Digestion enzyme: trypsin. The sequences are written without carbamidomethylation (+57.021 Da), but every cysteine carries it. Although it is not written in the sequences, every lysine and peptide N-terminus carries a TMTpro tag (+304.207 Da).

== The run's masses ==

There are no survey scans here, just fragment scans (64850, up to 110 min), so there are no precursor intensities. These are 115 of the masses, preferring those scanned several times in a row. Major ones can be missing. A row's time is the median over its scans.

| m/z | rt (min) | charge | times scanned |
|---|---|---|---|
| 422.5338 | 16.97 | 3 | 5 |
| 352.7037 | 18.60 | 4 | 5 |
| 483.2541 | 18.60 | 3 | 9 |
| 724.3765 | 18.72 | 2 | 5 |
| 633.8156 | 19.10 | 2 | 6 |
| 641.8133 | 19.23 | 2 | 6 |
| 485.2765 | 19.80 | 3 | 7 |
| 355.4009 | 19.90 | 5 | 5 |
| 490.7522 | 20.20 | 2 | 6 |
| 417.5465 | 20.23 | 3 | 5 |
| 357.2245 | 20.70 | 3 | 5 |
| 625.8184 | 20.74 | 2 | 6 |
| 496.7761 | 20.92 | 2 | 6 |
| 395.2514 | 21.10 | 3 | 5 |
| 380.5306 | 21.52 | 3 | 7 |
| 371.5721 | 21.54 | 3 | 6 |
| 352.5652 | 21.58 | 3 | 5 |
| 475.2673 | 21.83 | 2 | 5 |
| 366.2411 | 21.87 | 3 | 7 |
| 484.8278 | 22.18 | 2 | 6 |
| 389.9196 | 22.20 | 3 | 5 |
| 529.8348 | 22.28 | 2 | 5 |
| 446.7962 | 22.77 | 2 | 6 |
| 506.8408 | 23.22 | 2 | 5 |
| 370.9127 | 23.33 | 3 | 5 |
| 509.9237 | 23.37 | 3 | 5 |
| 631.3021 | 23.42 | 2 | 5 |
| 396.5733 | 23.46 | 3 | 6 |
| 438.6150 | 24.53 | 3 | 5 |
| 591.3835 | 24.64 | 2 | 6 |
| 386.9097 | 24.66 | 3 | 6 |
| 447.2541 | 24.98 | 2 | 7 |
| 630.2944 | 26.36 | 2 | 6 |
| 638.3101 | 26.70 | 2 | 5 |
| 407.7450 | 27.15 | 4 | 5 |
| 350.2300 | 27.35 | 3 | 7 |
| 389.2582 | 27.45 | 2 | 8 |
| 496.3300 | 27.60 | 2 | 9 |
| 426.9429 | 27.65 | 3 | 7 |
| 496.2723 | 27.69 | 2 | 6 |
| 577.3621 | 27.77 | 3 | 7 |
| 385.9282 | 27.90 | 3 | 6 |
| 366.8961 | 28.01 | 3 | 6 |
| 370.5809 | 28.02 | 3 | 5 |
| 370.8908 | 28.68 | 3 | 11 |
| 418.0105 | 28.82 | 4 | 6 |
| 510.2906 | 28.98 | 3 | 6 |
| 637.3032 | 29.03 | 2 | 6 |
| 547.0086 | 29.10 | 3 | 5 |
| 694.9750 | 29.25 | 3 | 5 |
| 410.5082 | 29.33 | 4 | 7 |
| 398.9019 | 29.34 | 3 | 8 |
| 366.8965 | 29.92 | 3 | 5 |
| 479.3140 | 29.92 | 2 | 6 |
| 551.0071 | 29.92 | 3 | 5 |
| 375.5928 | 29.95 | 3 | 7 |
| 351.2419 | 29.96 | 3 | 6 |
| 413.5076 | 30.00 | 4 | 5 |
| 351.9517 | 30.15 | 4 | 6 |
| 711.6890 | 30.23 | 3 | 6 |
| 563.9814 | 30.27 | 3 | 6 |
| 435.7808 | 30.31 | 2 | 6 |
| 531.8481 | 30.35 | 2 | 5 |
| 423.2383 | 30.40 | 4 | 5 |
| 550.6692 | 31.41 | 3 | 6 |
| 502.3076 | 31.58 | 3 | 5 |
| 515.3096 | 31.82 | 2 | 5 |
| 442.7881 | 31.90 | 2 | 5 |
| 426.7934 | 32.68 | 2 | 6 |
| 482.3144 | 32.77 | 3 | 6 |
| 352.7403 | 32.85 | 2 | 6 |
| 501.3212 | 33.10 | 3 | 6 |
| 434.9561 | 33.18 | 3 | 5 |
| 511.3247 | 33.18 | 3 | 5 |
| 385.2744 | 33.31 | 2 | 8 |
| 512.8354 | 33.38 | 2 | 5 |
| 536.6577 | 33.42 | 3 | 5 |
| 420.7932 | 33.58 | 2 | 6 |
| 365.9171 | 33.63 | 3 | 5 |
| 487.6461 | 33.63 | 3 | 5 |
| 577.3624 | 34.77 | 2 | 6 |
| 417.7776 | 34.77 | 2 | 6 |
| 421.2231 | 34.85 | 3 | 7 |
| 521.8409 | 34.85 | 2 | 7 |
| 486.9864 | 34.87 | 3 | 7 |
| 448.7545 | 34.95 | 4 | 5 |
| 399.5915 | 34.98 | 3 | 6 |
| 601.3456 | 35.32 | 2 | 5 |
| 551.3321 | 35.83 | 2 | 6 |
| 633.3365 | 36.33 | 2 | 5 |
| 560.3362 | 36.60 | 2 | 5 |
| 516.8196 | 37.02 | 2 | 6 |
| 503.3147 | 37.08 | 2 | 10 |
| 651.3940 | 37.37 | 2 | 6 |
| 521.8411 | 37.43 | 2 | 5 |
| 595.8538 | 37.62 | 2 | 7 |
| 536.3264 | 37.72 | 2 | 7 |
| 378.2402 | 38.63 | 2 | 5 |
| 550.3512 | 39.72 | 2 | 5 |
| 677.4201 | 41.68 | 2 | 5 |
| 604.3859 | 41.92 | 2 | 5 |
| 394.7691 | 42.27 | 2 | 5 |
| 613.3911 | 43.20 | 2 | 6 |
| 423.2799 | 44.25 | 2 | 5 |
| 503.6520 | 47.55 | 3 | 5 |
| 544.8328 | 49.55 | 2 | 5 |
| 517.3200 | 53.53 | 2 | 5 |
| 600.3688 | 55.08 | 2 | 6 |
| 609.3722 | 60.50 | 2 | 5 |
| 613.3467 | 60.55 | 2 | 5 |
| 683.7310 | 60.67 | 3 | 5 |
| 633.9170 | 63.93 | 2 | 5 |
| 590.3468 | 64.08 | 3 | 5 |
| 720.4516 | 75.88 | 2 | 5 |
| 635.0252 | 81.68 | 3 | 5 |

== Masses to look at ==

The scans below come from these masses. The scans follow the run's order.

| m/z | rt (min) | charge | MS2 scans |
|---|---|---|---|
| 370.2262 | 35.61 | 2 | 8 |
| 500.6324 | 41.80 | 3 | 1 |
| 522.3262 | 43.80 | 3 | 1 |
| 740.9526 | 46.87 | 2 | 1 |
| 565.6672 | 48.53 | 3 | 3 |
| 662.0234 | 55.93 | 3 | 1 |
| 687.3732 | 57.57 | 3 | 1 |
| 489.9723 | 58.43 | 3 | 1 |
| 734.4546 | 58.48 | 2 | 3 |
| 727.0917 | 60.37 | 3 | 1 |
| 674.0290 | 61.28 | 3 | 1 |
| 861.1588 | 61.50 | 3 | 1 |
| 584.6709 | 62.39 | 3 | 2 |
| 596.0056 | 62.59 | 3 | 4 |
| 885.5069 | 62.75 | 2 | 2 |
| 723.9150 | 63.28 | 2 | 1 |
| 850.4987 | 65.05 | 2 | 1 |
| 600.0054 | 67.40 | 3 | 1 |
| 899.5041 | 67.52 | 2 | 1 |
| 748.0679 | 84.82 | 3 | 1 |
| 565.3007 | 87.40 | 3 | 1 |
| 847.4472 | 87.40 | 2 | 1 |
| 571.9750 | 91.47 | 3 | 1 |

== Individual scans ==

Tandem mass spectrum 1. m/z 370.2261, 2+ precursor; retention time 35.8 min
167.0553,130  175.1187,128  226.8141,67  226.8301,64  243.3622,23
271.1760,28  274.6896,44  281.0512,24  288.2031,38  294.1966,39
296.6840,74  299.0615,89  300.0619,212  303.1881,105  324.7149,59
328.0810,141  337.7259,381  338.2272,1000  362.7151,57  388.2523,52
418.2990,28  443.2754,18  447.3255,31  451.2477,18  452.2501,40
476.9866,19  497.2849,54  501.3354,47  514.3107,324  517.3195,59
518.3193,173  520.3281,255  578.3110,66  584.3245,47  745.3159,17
Possible identities: no reliable match

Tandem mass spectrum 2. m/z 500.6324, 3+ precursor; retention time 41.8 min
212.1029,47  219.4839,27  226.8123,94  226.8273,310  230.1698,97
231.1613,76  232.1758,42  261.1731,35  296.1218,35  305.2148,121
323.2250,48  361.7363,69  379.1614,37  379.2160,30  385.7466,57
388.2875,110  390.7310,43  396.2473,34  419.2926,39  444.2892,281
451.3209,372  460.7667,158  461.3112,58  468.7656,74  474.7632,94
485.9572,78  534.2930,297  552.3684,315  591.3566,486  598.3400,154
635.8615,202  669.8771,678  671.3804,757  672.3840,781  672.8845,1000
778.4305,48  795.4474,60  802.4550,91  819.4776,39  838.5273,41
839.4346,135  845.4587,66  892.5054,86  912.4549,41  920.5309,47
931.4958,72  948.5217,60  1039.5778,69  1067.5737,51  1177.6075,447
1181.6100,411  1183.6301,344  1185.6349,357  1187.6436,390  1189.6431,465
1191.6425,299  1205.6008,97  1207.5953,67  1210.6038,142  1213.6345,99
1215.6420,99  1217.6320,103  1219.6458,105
Possible identities: {"RFPNETK": 0.99}
Ions assigned:
- b1^2+, 231.1613
- tag ion, 305.2148
- y1, 451.3209
- b1, 461.3112
- b5^2+, 474.7632
- y2, 552.3684
- b2-17, 591.3566
- y4-17, 778.4305
- y4, 795.4474
- b4-17, 802.4550
- b4, 819.4776
- y5, 892.5054
- a5, 920.5309
- b5-17, 931.4958
- b5, 948.5217
- y6, 1039.5778

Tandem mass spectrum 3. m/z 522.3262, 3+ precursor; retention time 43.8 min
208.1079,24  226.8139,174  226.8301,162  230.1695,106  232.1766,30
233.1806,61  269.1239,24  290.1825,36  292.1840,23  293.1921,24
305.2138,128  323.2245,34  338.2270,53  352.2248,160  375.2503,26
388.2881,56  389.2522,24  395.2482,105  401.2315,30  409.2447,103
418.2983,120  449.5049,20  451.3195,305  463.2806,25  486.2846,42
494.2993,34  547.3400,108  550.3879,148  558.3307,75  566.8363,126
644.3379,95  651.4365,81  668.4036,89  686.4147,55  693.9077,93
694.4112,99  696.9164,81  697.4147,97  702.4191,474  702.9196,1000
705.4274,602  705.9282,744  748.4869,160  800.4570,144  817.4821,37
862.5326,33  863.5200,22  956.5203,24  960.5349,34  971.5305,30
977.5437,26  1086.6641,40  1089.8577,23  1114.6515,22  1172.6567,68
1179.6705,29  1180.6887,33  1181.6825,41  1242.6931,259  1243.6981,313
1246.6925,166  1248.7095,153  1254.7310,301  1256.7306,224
Possible identities: {"LERNPTVK": 0.99}
Ions assigned:
- tag ion, 305.2138
- b3^2+, 352.2248
- b4^2+, 409.2447
- b1, 418.2983
- y1, 451.3195
- b2, 547.3400
- y2, 550.3879
- y3, 651.4365
- b3-17, 686.4147
- y4, 748.4869
- b4-17, 800.4570
- b4, 817.4821
- y5, 862.5326
- a7, 1086.6641
- b7, 1114.6515

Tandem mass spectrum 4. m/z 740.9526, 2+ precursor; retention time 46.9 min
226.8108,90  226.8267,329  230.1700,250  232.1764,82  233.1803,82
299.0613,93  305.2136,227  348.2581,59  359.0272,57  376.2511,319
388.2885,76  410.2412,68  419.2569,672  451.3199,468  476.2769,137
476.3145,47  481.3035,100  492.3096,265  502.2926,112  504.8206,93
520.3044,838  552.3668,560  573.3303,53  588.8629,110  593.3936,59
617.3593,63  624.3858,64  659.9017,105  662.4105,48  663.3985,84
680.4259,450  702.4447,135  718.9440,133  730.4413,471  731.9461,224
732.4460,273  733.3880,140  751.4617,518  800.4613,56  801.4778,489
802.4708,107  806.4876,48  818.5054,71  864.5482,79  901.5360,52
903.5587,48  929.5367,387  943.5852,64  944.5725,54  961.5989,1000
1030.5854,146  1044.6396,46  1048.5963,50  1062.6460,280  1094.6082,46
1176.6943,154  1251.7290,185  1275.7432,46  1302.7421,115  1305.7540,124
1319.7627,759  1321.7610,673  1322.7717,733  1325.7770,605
Possible identities: {"NTPLAQTK": 0.99}
Ions assigned:
- tag ion, 305.2136
- internal PLAQ, 410.2412
- b1, 419.2569
- y1, 451.3199
- y6^2+, 481.3035
- a2, 492.3096
- b2-18, 502.2926
- b2, 520.3044
- y2, 552.3668
- b3, 617.3593
- y3-18, 662.4105
- y3-17, 663.3985
- y3, 680.4259
- a4, 702.4447
- b4, 730.4413
- p-18^2+, 731.9461
- p-18^2+ isotope, 732.4460
- y4, 751.4617
- b5, 801.4778
- y5, 864.5482
- a6, 901.5360
- b6, 929.5367
- y6-18, 943.5852
- y6-17, 944.5725
- y6, 961.5989
- b7, 1030.5854
- y7-18, 1044.6396
- y7, 1062.6460

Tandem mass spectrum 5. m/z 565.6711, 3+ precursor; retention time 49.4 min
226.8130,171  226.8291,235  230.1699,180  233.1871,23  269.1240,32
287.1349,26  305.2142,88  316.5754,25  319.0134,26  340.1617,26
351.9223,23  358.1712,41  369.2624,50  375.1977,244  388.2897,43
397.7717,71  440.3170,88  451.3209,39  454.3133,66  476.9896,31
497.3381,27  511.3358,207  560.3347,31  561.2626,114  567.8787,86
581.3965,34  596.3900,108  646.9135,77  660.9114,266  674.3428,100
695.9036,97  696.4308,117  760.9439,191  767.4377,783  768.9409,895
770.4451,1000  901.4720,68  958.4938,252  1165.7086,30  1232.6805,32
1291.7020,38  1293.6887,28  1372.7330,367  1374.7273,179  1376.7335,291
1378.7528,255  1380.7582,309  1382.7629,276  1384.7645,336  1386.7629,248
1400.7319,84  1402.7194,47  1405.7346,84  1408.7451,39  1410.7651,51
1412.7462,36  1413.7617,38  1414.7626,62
Possible identities: {"KGINLGEAER": 0.99}
Ions assigned:
- y2-17, 287.1349
- tag ion, 305.2142
- y3-17, 358.1712
- b1^2+, 369.2624
- y3, 375.1977
- b2^2+, 397.7717
- b3^2+, 454.3133
- b4^2+, 511.3358
- y5, 561.2626
- b5^2+, 567.8787
- b6^2+, 596.3900
- b7^2+, 660.9114
- y6, 674.3428
- b8^2+, 696.4308
- b9^2+, 760.9439
- y8, 901.4720
- y9, 958.4938

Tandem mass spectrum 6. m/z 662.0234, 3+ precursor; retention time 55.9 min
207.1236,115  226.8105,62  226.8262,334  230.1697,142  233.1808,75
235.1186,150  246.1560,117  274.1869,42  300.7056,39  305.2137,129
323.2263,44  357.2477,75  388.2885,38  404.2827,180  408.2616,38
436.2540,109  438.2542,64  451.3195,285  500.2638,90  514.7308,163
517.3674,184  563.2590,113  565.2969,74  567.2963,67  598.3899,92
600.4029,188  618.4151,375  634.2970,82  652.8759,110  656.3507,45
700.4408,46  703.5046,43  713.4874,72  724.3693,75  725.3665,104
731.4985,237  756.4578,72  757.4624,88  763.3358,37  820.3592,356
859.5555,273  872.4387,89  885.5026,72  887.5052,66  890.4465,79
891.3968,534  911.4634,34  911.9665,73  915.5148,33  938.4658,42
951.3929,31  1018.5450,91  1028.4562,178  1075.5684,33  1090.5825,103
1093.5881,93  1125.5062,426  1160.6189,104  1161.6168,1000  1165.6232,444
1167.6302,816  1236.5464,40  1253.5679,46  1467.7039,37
Possible identities: {"VITLQPHAGEMQEAR": 0.99}
Ions assigned:
- y2, 246.1560
- tag ion, 305.2137
- b1, 404.2827
- y9^2+, 514.7308
- b2, 517.3674
- y10^2+, 563.2590
- b3-18, 600.4029
- b3, 618.4151
- y5, 634.2970
- p-17^3+, 656.3507
- a4, 703.5046
- b4-18, 713.4874
- b4, 731.4985
- y6, 763.3358
- y7, 820.3592
- b5, 859.5555
- y8, 891.3968
- y9, 1028.4562
- y10, 1125.5062
- y11-17, 1236.5464
- y11, 1253.5679
- y13, 1467.7039

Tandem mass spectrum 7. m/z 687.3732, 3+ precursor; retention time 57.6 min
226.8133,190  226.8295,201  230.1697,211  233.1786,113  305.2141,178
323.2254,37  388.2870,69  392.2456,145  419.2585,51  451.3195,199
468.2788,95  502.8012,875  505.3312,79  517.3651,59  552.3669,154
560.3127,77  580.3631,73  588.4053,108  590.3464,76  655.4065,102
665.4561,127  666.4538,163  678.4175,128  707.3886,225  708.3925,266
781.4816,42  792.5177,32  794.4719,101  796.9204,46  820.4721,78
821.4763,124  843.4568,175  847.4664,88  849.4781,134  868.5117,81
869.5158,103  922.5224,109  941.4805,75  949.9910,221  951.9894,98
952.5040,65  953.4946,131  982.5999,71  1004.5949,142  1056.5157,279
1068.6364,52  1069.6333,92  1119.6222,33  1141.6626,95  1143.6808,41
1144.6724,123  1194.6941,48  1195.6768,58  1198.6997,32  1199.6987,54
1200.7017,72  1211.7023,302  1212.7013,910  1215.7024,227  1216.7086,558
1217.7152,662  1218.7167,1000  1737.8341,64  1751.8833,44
Possible identities: {"YGISTDDPNKWR": 0.90}
Ions assigned:
- tag ion, 305.2141
- b1, 468.2788
- y5^2+, 502.8012
- y6^2+, 560.3127
- y11^2+, 796.9204
- b6, 941.4805
- y5, 1004.5949
- b7, 1056.5157
- y6, 1119.6222

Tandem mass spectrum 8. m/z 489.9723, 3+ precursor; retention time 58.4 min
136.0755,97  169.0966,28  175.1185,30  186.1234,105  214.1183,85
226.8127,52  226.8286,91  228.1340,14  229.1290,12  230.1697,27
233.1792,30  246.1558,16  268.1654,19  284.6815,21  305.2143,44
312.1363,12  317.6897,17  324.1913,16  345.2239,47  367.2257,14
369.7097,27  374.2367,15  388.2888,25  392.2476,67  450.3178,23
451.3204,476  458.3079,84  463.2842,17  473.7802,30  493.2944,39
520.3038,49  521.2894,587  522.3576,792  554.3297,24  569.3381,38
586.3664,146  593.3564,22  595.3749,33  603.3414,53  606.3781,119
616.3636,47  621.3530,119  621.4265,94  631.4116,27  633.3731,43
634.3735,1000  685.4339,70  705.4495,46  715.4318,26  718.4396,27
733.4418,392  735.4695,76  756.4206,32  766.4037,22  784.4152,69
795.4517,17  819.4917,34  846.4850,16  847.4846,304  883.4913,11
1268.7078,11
Possible identities: {"SELVNVAK": 0.99}
Ions assigned:
- internal VN-28, 186.1234
- internal VN, 214.1183
- tag ion, 305.2143
- b1, 392.2476
- y1, 451.3204
- a2, 493.2944
- b2, 521.2894
- y2, 522.3576
- a3, 606.3781
- b3-18, 616.3636
- y3, 621.4265
- b3, 634.3735
- a4, 705.4495
- b4-18, 715.4318
- y4-17, 718.4396
- b4, 733.4418
- y4, 735.4695
- a5, 819.4917
- b5, 847.4846
Probable co-eluting peptide: SAGTYVQIVAR (3+, m/z 490.29): y1 175.1185, y2 246.1558, y3 345.2239, y4 458.3079, b2 463.2842, b3 520.3038, y5 586.3664, b4 621.3530, y6 685.4339, b5 784.4152, b6 883.4913

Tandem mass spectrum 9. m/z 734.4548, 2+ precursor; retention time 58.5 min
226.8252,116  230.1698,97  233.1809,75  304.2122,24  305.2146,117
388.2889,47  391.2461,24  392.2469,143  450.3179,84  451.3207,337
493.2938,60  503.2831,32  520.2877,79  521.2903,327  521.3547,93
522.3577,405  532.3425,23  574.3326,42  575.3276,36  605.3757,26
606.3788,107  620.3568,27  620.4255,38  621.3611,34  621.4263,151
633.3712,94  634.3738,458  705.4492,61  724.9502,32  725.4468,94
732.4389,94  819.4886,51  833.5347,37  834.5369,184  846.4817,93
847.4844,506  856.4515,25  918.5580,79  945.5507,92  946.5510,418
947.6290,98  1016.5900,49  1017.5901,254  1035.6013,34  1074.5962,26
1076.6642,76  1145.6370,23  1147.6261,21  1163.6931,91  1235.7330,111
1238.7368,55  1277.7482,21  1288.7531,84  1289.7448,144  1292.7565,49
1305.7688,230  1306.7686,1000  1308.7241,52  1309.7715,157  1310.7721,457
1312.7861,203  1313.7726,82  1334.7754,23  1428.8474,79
The same neutral mass as scan 8, in a different charge state and at about the same time. Shared peaks include that scan's b1, b2, b3, b5, y1, y2 and y3.
Possible identities: {"SELVNVAK": 0.99}
Ions assigned:
- tag ion, 305.2146
- b1, 392.2469
- y1, 451.3207
- a2, 493.2938
- b2-18, 503.2831
- b2, 521.2903
- y2, 522.3577
- a3, 606.3788
- y3, 621.4263
- b3, 634.3738
- p-18^2+, 725.4468
- a5, 819.4886
- y5, 834.5369
- b5, 847.4844
- a6, 918.5580
- b6, 946.5510
- y6, 947.6290
- b7, 1017.5901
- y7, 1076.6642

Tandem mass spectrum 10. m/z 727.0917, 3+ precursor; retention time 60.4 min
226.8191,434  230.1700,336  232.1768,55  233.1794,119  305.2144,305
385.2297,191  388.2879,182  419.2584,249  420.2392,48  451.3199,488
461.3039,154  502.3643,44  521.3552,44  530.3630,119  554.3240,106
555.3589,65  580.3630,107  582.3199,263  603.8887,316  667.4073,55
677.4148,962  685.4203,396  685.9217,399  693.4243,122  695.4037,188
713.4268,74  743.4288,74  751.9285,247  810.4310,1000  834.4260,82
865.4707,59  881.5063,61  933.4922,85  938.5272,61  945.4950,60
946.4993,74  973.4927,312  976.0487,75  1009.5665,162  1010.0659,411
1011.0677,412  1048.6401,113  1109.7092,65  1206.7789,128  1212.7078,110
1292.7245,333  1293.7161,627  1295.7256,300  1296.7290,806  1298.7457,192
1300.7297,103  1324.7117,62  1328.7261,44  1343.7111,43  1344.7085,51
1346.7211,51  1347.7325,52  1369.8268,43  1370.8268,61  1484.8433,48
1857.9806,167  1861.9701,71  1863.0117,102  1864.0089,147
Possible identities: {"NYLDYPKPEK": 0.99}
Ions assigned:
- tag ion, 305.2144
- b1, 419.2584
- y1, 451.3199
- internal PK-28, 502.3643
- internal PK, 530.3630
- a2, 554.3240
- y4^2+, 555.3589
- y2, 580.3630
- b2, 582.3199
- y5^2+, 603.8887
- a3, 667.4073
- y3, 677.4148
- y6^2+, 685.4203
- y6^2+ isotope, 685.9217
- internal YPK, 693.4243
- b3, 695.4037
- b7^2+, 751.9285
- b4, 810.4310
- a5, 945.4950
- b5, 973.4927
- y4, 1109.7092
- y5, 1206.7789
- y6, 1369.8268
- y6 isotope, 1370.8268

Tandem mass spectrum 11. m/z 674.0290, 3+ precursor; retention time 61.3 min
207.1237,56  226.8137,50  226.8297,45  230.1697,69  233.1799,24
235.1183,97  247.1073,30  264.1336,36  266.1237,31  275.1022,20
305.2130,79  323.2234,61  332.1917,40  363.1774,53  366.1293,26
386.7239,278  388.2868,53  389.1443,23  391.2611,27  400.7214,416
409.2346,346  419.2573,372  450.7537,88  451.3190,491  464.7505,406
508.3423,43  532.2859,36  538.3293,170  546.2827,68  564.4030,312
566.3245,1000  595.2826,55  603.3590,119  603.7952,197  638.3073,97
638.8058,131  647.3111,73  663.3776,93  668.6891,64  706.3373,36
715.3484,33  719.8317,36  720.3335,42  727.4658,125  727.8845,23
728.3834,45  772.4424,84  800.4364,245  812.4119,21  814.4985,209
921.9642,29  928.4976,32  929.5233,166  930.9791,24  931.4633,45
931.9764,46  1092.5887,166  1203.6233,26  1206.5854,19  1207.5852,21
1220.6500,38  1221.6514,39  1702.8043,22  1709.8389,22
Possible identities: {"NFPHQYDSYLK": 0.99}
Ions assigned:
- internal PH-28, 207.1237
- internal PH, 235.1183
- internal HQ, 266.1237
- tag ion, 305.2130
- internal PHQ, 363.1774
- internal YDS, 366.1293
- a1, 391.2611
- b4^2+, 400.7214
- b1, 419.2573
- y1, 451.3190
- b5^2+, 464.7505
- a2, 538.3293
- b6^2+, 546.2827
- y2, 564.4030
- b2, 566.3245
- b7-17^2+, 595.2826
- b7^2+, 603.7952
- b8-18^2+, 638.3073
- b8-18^2+ isotope, 638.8058
- b8^2+, 647.3111
- b3, 663.3776
- b9-18^2+, 719.8317
- b9-17^2+, 720.3335
- y3, 727.4658
- y9^2+, 727.8845
- a4, 772.4424
- b4, 800.4364
- y4, 814.4985
- b5, 928.4976
- y5, 929.5233
- y6, 1092.5887
- y7-17, 1203.6233
- b7, 1206.5854
- b7 isotope, 1207.5852
- y7, 1220.6500
- y7 isotope, 1221.6514

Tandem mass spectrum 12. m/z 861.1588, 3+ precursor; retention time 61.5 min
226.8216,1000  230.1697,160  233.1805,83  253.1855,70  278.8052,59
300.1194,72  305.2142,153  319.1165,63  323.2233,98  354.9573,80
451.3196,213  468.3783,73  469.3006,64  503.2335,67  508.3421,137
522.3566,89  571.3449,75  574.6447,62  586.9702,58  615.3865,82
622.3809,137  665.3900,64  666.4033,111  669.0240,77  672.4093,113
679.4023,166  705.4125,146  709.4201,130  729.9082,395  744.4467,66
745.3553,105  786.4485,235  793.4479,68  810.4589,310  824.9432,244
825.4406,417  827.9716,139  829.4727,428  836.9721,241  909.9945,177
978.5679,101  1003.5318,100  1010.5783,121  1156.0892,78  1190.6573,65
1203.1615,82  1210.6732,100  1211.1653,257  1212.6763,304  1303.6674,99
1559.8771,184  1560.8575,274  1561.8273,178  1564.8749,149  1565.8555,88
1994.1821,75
Possible identities: {"EAKGFTSEITVTSNGK": 0.99}
Ions assigned:
- tag ion, 305.2142
- y1, 451.3196
- b3^2+, 469.3006
- y2, 508.3421
- b5^2+, 571.3449
- y3, 622.3809
- b7^2+, 665.3900
- y4, 709.4201
- b8^2+, 729.9082
- b9^2+, 786.4485
- y5, 810.4589
- b10-18^2+, 827.9716
- b10^2+, 836.9721
- y7, 1010.5783

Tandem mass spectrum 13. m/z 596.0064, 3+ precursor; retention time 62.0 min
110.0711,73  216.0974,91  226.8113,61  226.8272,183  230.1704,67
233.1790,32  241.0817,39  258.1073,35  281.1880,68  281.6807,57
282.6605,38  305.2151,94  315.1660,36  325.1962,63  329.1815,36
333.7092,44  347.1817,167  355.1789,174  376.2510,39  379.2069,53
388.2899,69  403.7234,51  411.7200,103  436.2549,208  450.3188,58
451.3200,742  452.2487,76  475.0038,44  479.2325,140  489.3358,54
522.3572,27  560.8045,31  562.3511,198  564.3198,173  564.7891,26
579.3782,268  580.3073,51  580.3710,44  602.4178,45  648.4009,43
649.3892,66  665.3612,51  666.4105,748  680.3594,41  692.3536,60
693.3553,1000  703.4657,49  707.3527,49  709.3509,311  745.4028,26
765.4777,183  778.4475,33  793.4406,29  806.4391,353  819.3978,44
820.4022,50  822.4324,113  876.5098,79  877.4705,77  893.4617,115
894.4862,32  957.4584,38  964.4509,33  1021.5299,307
Possible identities: {"M(+15.99)QELAQVSQK": 0.99}
Ions assigned:
- internal SQ, 216.0974
- internal QE, 258.1073
- y2-17^2+, 281.6807
- tag ion, 305.2151
- internal QVS, 315.1660
- y3-17^2+, 325.1962
- y3^2+, 333.7092
- y1, 451.3200
- b1, 452.2487
- y2-17, 562.3511
- y2, 579.3782
- b2, 580.3073
- y3-18, 648.4009
- y3-17, 649.3892
- y3, 666.4105
- b3, 709.3509
- y4, 765.4777
- b4, 822.4324
- y5-17, 876.5098
- b6, 1021.5299

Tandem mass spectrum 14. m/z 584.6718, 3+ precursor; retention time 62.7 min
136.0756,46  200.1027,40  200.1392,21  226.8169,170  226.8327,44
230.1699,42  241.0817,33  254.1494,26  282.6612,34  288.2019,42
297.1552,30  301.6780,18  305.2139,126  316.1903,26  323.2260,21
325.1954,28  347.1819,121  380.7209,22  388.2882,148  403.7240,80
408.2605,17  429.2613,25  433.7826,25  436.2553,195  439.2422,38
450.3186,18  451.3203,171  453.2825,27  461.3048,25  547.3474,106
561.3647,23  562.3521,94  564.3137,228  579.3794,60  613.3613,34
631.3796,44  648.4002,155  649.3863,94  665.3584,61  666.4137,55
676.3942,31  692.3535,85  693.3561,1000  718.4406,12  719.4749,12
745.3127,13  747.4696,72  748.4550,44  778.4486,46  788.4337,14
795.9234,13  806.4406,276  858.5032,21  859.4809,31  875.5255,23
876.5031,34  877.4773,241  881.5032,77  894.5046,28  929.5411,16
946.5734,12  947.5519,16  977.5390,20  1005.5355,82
Possible identities: {"MQELAQVS(-18.01)QK": 0.85}
Ions assigned:
- internal AQ, 200.1027
- internal QVS(-18.01), 297.1552
- tag ion, 305.2139
- y3-17^2+, 316.1903
- a1, 408.2605
- y5-18^2+, 429.2613
- b1, 436.2553
- y1, 451.3203
- y2-18, 561.3647
- y2-17, 562.3521
- b2, 564.3137
- y2, 579.3794
- y3-17, 631.3796
- y3, 648.4002
- a3, 665.3584
- b3, 693.3561
- y4, 747.4696
- a4, 778.4486
- b4-18, 788.4337
- b4, 806.4406
- y5-17, 858.5032
- y5, 875.5255
- p^2+, 876.5031
- b5, 877.4773
- y6-17, 929.5411
- y6, 946.5734
- a6, 977.5390
- b6, 1005.5355

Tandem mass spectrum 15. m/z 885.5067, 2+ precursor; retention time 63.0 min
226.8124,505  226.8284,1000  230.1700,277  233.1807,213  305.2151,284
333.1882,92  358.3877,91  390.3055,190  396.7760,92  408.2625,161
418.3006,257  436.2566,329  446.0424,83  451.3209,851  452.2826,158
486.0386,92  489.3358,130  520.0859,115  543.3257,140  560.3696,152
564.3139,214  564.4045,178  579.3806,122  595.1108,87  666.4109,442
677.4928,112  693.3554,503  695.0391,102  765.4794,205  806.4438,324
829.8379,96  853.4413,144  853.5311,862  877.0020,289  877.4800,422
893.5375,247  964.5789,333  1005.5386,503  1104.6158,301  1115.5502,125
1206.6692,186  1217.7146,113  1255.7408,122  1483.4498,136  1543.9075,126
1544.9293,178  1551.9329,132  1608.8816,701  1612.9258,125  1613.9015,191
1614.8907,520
Compared with scan 13, this peptide measures about 16.00 Da lighter. Shared peaks include scan 13's y1, y2, y3 and y4. Shifted by that mass: that scan's b1 to 436.2566, b2 to 564.3139, b3 to 693.3554, b4 to 806.4438, b6 to 1005.5386.
Possible identities: {"MQELAQVSQK": 0.99}
Ions assigned:
- tag ion, 305.2151
- a1, 408.2625
- b1, 436.2566
- y1, 451.3209
- b2, 564.3139
- y2, 579.3806
- y3, 666.4109
- b3, 693.3554
- y4, 765.4794
- b4, 806.4438
- p-17^2+, 877.0020
- b5, 877.4800
- y5, 893.5375
- y6, 964.5789
- b6, 1005.5386
- b7, 1104.6158

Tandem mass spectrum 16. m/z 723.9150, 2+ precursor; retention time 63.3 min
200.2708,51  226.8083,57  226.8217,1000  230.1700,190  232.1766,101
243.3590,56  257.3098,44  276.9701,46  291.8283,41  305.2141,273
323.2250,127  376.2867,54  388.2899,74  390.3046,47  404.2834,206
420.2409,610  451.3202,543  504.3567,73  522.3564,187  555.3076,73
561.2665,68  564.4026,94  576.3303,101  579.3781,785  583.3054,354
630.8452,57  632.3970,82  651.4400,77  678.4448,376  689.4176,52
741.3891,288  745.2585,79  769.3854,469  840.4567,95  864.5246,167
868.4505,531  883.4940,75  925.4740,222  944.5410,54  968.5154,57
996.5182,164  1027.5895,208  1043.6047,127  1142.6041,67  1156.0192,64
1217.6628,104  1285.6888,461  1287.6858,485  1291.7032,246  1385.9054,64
Possible identities: {"DYWVGAK": 0.99}
Ions assigned:
- tag ion, 305.2141
- b1, 420.2409
- y1, 451.3202
- y2, 522.3564
- a2, 555.3076
- y3, 579.3781
- b2, 583.3054
- y4, 678.4448
- a3, 741.3891
- b3, 769.3854
- a4, 840.4567
- y5, 864.5246
- b4, 868.4505
- b5, 925.4740
- a6, 968.5154
- b6, 996.5182
- y6, 1027.5895

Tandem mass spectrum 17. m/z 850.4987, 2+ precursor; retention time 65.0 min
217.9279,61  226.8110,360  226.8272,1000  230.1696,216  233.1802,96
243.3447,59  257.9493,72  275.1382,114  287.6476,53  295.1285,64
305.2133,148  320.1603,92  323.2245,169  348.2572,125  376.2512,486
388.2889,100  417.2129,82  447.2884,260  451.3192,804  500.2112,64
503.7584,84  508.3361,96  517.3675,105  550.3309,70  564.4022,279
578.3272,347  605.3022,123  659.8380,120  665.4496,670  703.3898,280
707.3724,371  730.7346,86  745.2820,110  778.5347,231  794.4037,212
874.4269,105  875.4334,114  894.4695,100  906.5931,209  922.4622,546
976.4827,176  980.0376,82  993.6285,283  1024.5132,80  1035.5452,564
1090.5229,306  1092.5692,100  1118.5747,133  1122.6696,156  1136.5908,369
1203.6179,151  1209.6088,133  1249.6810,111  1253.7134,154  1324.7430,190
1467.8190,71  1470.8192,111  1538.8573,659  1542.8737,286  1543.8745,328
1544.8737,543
Possible identities: {"AAMESGAITLK": 0.99}
Ions assigned:
- tag ion, 305.2133
- a1, 348.2572
- b1, 376.2512
- b2, 447.2884
- y1, 451.3192
- a3, 550.3309
- y2, 564.4022
- b3, 578.3272
- y3, 665.4496
- b4, 707.3724
- y4, 778.5347
- b5, 794.4037
- a7, 894.4695
- y6, 906.5931
- b7, 922.4622
- y7, 993.6285
- b8, 1035.5452
- b9-18, 1118.5747
- y8, 1122.6696
- b9, 1136.5908
- b10, 1249.6810
- y9, 1253.7134
- y10, 1324.7430

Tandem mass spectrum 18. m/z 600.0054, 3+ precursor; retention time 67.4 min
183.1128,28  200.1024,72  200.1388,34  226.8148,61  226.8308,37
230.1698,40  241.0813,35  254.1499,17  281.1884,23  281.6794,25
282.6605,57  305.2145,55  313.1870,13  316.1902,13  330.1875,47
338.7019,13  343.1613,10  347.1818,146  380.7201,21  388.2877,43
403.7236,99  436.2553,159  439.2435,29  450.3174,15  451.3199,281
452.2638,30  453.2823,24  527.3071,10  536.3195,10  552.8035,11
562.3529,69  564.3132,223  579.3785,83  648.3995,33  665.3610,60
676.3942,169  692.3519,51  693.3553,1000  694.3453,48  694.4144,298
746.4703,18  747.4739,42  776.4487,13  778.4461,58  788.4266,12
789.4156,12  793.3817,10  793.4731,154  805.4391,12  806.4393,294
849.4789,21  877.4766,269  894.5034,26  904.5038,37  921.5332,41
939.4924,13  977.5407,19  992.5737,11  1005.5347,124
Compared with scan 15, this peptide measures about 28.00 Da heavier. The peaks in common include that scan's b1, b2, b3, b4, b5, b6, y1 and y2. Moved by the same mass: that scan's y4 to 793.4731, y5 to 921.5332, y6 to 992.5737.
Possible identities: {"MQELAQVS(+27.99)QK": 0.90}
Ions assigned:
- internal AQ, 200.1024
- y2-17^2+, 281.6794
- tag ion, 305.2145
- internal LAQ, 313.1870
- y3-18^2+, 338.7019
- internal QVS(+27.99), 343.1613
- b1, 436.2553
- y1, 451.3199
- y5-18^2+, 452.2638
- a2, 536.3195
- y2-17, 562.3529
- b2, 564.3132
- y2, 579.3785
- a3, 665.3610
- y3-18, 676.3942
- b3, 693.3553
- y4-17, 776.4487
- a4, 778.4461
- b4-18, 788.4266
- b4-17, 789.4156
- y4, 793.4731
- b4, 806.4393
- a5, 849.4789
- b5, 877.4766
- y5-17, 904.5038
- y5, 921.5332
- a6, 977.5407
- y6, 992.5737
- b6, 1005.5347

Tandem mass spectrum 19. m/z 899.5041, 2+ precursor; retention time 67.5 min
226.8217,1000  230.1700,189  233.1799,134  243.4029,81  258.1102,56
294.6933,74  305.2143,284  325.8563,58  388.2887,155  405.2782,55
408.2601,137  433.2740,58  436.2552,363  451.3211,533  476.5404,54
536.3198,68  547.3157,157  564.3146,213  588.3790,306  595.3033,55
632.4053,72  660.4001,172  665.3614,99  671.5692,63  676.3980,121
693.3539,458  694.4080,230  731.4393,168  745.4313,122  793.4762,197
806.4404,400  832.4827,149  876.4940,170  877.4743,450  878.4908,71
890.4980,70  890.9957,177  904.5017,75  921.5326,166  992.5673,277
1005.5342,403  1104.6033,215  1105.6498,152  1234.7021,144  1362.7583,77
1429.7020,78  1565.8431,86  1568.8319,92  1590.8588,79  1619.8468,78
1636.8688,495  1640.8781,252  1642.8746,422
Same neutral mass as scan 18, in a different charge state and at about the same time. The peaks in common include that scan's b3, b4, b5, b6, y1, y4, y5 and y6.
Possible identities: {"MQELAQVS(+27.99)QK": 0.90}
Ions assigned:
- internal QE, 258.1102
- tag ion, 305.2143
- a1, 408.2601
- b1, 436.2552
- y1, 451.3211
- a2, 536.3198
- b2, 564.3146
- a3, 665.3614
- y3-18, 676.3980
- b3, 693.3539
- y3, 694.4080
- y4, 793.4762
- b4, 806.4404
- b5, 877.4743
- p-18^2+, 890.4980
- p-17^2+, 890.9957
- y5-17, 904.5017
- y5, 921.5326
- y6, 992.5673
- b6, 1005.5342
- b7, 1104.6033
- y7, 1105.6498
- y8, 1234.7021
- y9, 1362.7583

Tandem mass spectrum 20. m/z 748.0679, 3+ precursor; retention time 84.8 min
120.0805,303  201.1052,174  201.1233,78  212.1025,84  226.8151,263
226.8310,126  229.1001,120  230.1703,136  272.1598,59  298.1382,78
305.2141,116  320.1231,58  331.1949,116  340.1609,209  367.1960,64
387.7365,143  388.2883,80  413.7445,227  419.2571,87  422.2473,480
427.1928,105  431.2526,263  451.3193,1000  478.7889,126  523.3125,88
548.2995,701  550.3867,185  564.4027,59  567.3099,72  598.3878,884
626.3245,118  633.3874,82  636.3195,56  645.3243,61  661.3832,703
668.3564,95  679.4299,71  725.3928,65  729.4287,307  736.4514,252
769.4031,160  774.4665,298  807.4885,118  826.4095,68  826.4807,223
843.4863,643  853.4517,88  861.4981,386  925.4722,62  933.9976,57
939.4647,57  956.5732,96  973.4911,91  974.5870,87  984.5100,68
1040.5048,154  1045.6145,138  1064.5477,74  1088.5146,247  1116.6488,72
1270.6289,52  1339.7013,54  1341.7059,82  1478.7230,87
Possible identities: {"FDTTGFDVTFAGEVK": 0.99}
Ions assigned:
- immonium F, 120.0805
- tag ion, 305.2141
- internal GFD, 320.1231
- y1, 451.3193
- y2, 550.3867
- b2, 567.3099
- b3, 668.3564
- y3, 679.4299
- y4, 736.4514
- b4, 769.4031
- y5, 807.4885
- b6, 973.4911
- b7, 1088.5146
- b9-18, 1270.6289

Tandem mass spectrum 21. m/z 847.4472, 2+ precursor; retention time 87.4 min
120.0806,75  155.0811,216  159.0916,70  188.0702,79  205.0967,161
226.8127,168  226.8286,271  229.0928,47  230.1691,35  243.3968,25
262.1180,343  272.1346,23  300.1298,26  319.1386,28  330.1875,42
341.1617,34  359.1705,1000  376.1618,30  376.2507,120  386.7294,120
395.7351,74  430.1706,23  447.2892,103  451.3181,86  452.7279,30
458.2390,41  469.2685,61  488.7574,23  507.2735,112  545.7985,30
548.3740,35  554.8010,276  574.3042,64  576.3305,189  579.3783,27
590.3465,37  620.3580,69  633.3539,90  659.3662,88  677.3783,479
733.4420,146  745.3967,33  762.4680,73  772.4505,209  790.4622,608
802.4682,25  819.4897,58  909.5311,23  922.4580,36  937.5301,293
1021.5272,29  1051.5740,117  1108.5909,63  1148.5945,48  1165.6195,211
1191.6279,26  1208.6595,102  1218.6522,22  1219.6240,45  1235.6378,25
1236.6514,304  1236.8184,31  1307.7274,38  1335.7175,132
Possible identities: {"AAETIFNGGAVPGW": 0.99}
Ions assigned:
- immonium F, 120.0806
- internal PG, 155.0811
- immonium W, 159.0916
- y1, 205.0967
- internal NGG, 229.0928
- y2, 262.1180
- internal NGGA, 300.1298
- internal FNG, 319.1386
- y3-18, 341.1617
- y3, 359.1705
- internal FNGG, 376.1618
- b1, 376.2507
- b2, 447.2892
- y4, 458.2390
- b3, 576.3305
- b4-18, 659.3662
- b4, 677.3783
- a5, 762.4680
- b5-18, 772.4505
- b5, 790.4622
- a6, 909.5311
- b6, 937.5301
- b7, 1051.5740
- b8, 1108.5909
- b9-17, 1148.5945
- b9, 1165.6195
- a10, 1208.6595
- b10-18, 1218.6522
- b10-17, 1219.6240
- b10, 1236.6514
- a11, 1307.7274
- b11, 1335.7175

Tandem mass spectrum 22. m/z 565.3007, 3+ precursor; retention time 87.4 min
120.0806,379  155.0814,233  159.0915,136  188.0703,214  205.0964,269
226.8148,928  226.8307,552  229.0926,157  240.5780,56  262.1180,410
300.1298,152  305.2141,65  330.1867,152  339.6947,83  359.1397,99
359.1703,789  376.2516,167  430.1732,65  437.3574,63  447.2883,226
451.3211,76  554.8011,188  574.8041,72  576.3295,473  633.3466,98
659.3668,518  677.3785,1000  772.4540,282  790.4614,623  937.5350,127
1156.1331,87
The same neutral mass as scan 21, at another charge and at about the same time. Recurring here: that scan's b2, b3, b4, b5, b6, y1, y2 and y3.
Possible identities: {"AAETIFNGGAVPGW": 0.99}
Ions assigned:
- immonium F, 120.0806
- internal PG, 155.0814
- immonium W, 159.0915
- y1, 205.0964
- internal NGG, 229.0926
- y2, 262.1180
- internal NGGA, 300.1298
- tag ion, 305.2141
- y3, 359.1703
- b1, 376.2516
- b2, 447.2883
- b3, 576.3295
- b4-18, 659.3668
- b4, 677.3785
- b5-18, 772.4540
- b5, 790.4614
- b6, 937.5350

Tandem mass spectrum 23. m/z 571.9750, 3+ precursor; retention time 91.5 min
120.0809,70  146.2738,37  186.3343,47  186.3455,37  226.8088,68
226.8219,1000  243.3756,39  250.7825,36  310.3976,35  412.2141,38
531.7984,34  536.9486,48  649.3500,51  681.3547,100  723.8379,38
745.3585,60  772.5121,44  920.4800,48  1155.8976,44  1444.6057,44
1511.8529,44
Possible identities: none found

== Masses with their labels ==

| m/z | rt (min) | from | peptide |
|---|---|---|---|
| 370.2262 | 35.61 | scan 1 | unknown |
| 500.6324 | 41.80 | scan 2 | RFPNETK |
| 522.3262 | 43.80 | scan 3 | LERNPTVK |
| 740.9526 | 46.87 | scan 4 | NTPLAQTK |
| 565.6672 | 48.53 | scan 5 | KGINLGEAER |
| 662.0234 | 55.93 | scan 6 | VITLQPHAGEMQEAR |
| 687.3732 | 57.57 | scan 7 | YGISTDDPNKWR |
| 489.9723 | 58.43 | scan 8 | SELVNVAK |
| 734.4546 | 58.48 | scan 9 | SELVNVAK |
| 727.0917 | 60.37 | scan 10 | NYLDYPKPEK |
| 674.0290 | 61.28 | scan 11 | NFPHQYDSYLK |
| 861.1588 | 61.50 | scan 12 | EAKGFTSEITVTSNGK |
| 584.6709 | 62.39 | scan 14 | MQELAQVS(-18.01)QK |
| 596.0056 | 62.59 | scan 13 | M(+15.99)QELAQVSQK |
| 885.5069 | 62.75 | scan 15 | MQELAQVSQK |
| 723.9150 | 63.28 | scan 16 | DYWVGAK |
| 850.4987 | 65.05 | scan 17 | AAMESGAITLK |
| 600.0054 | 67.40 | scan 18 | MQELAQVS(+27.99)QK |
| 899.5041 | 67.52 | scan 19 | MQELAQVS(+27.99)QK |
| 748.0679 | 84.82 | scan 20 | FDTTGFDVTFAGEVK |
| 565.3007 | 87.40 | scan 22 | AAETIFNGGAVPGW |
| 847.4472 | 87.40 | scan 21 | AAETIFNGGAVPGW |
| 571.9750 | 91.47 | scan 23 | unknown |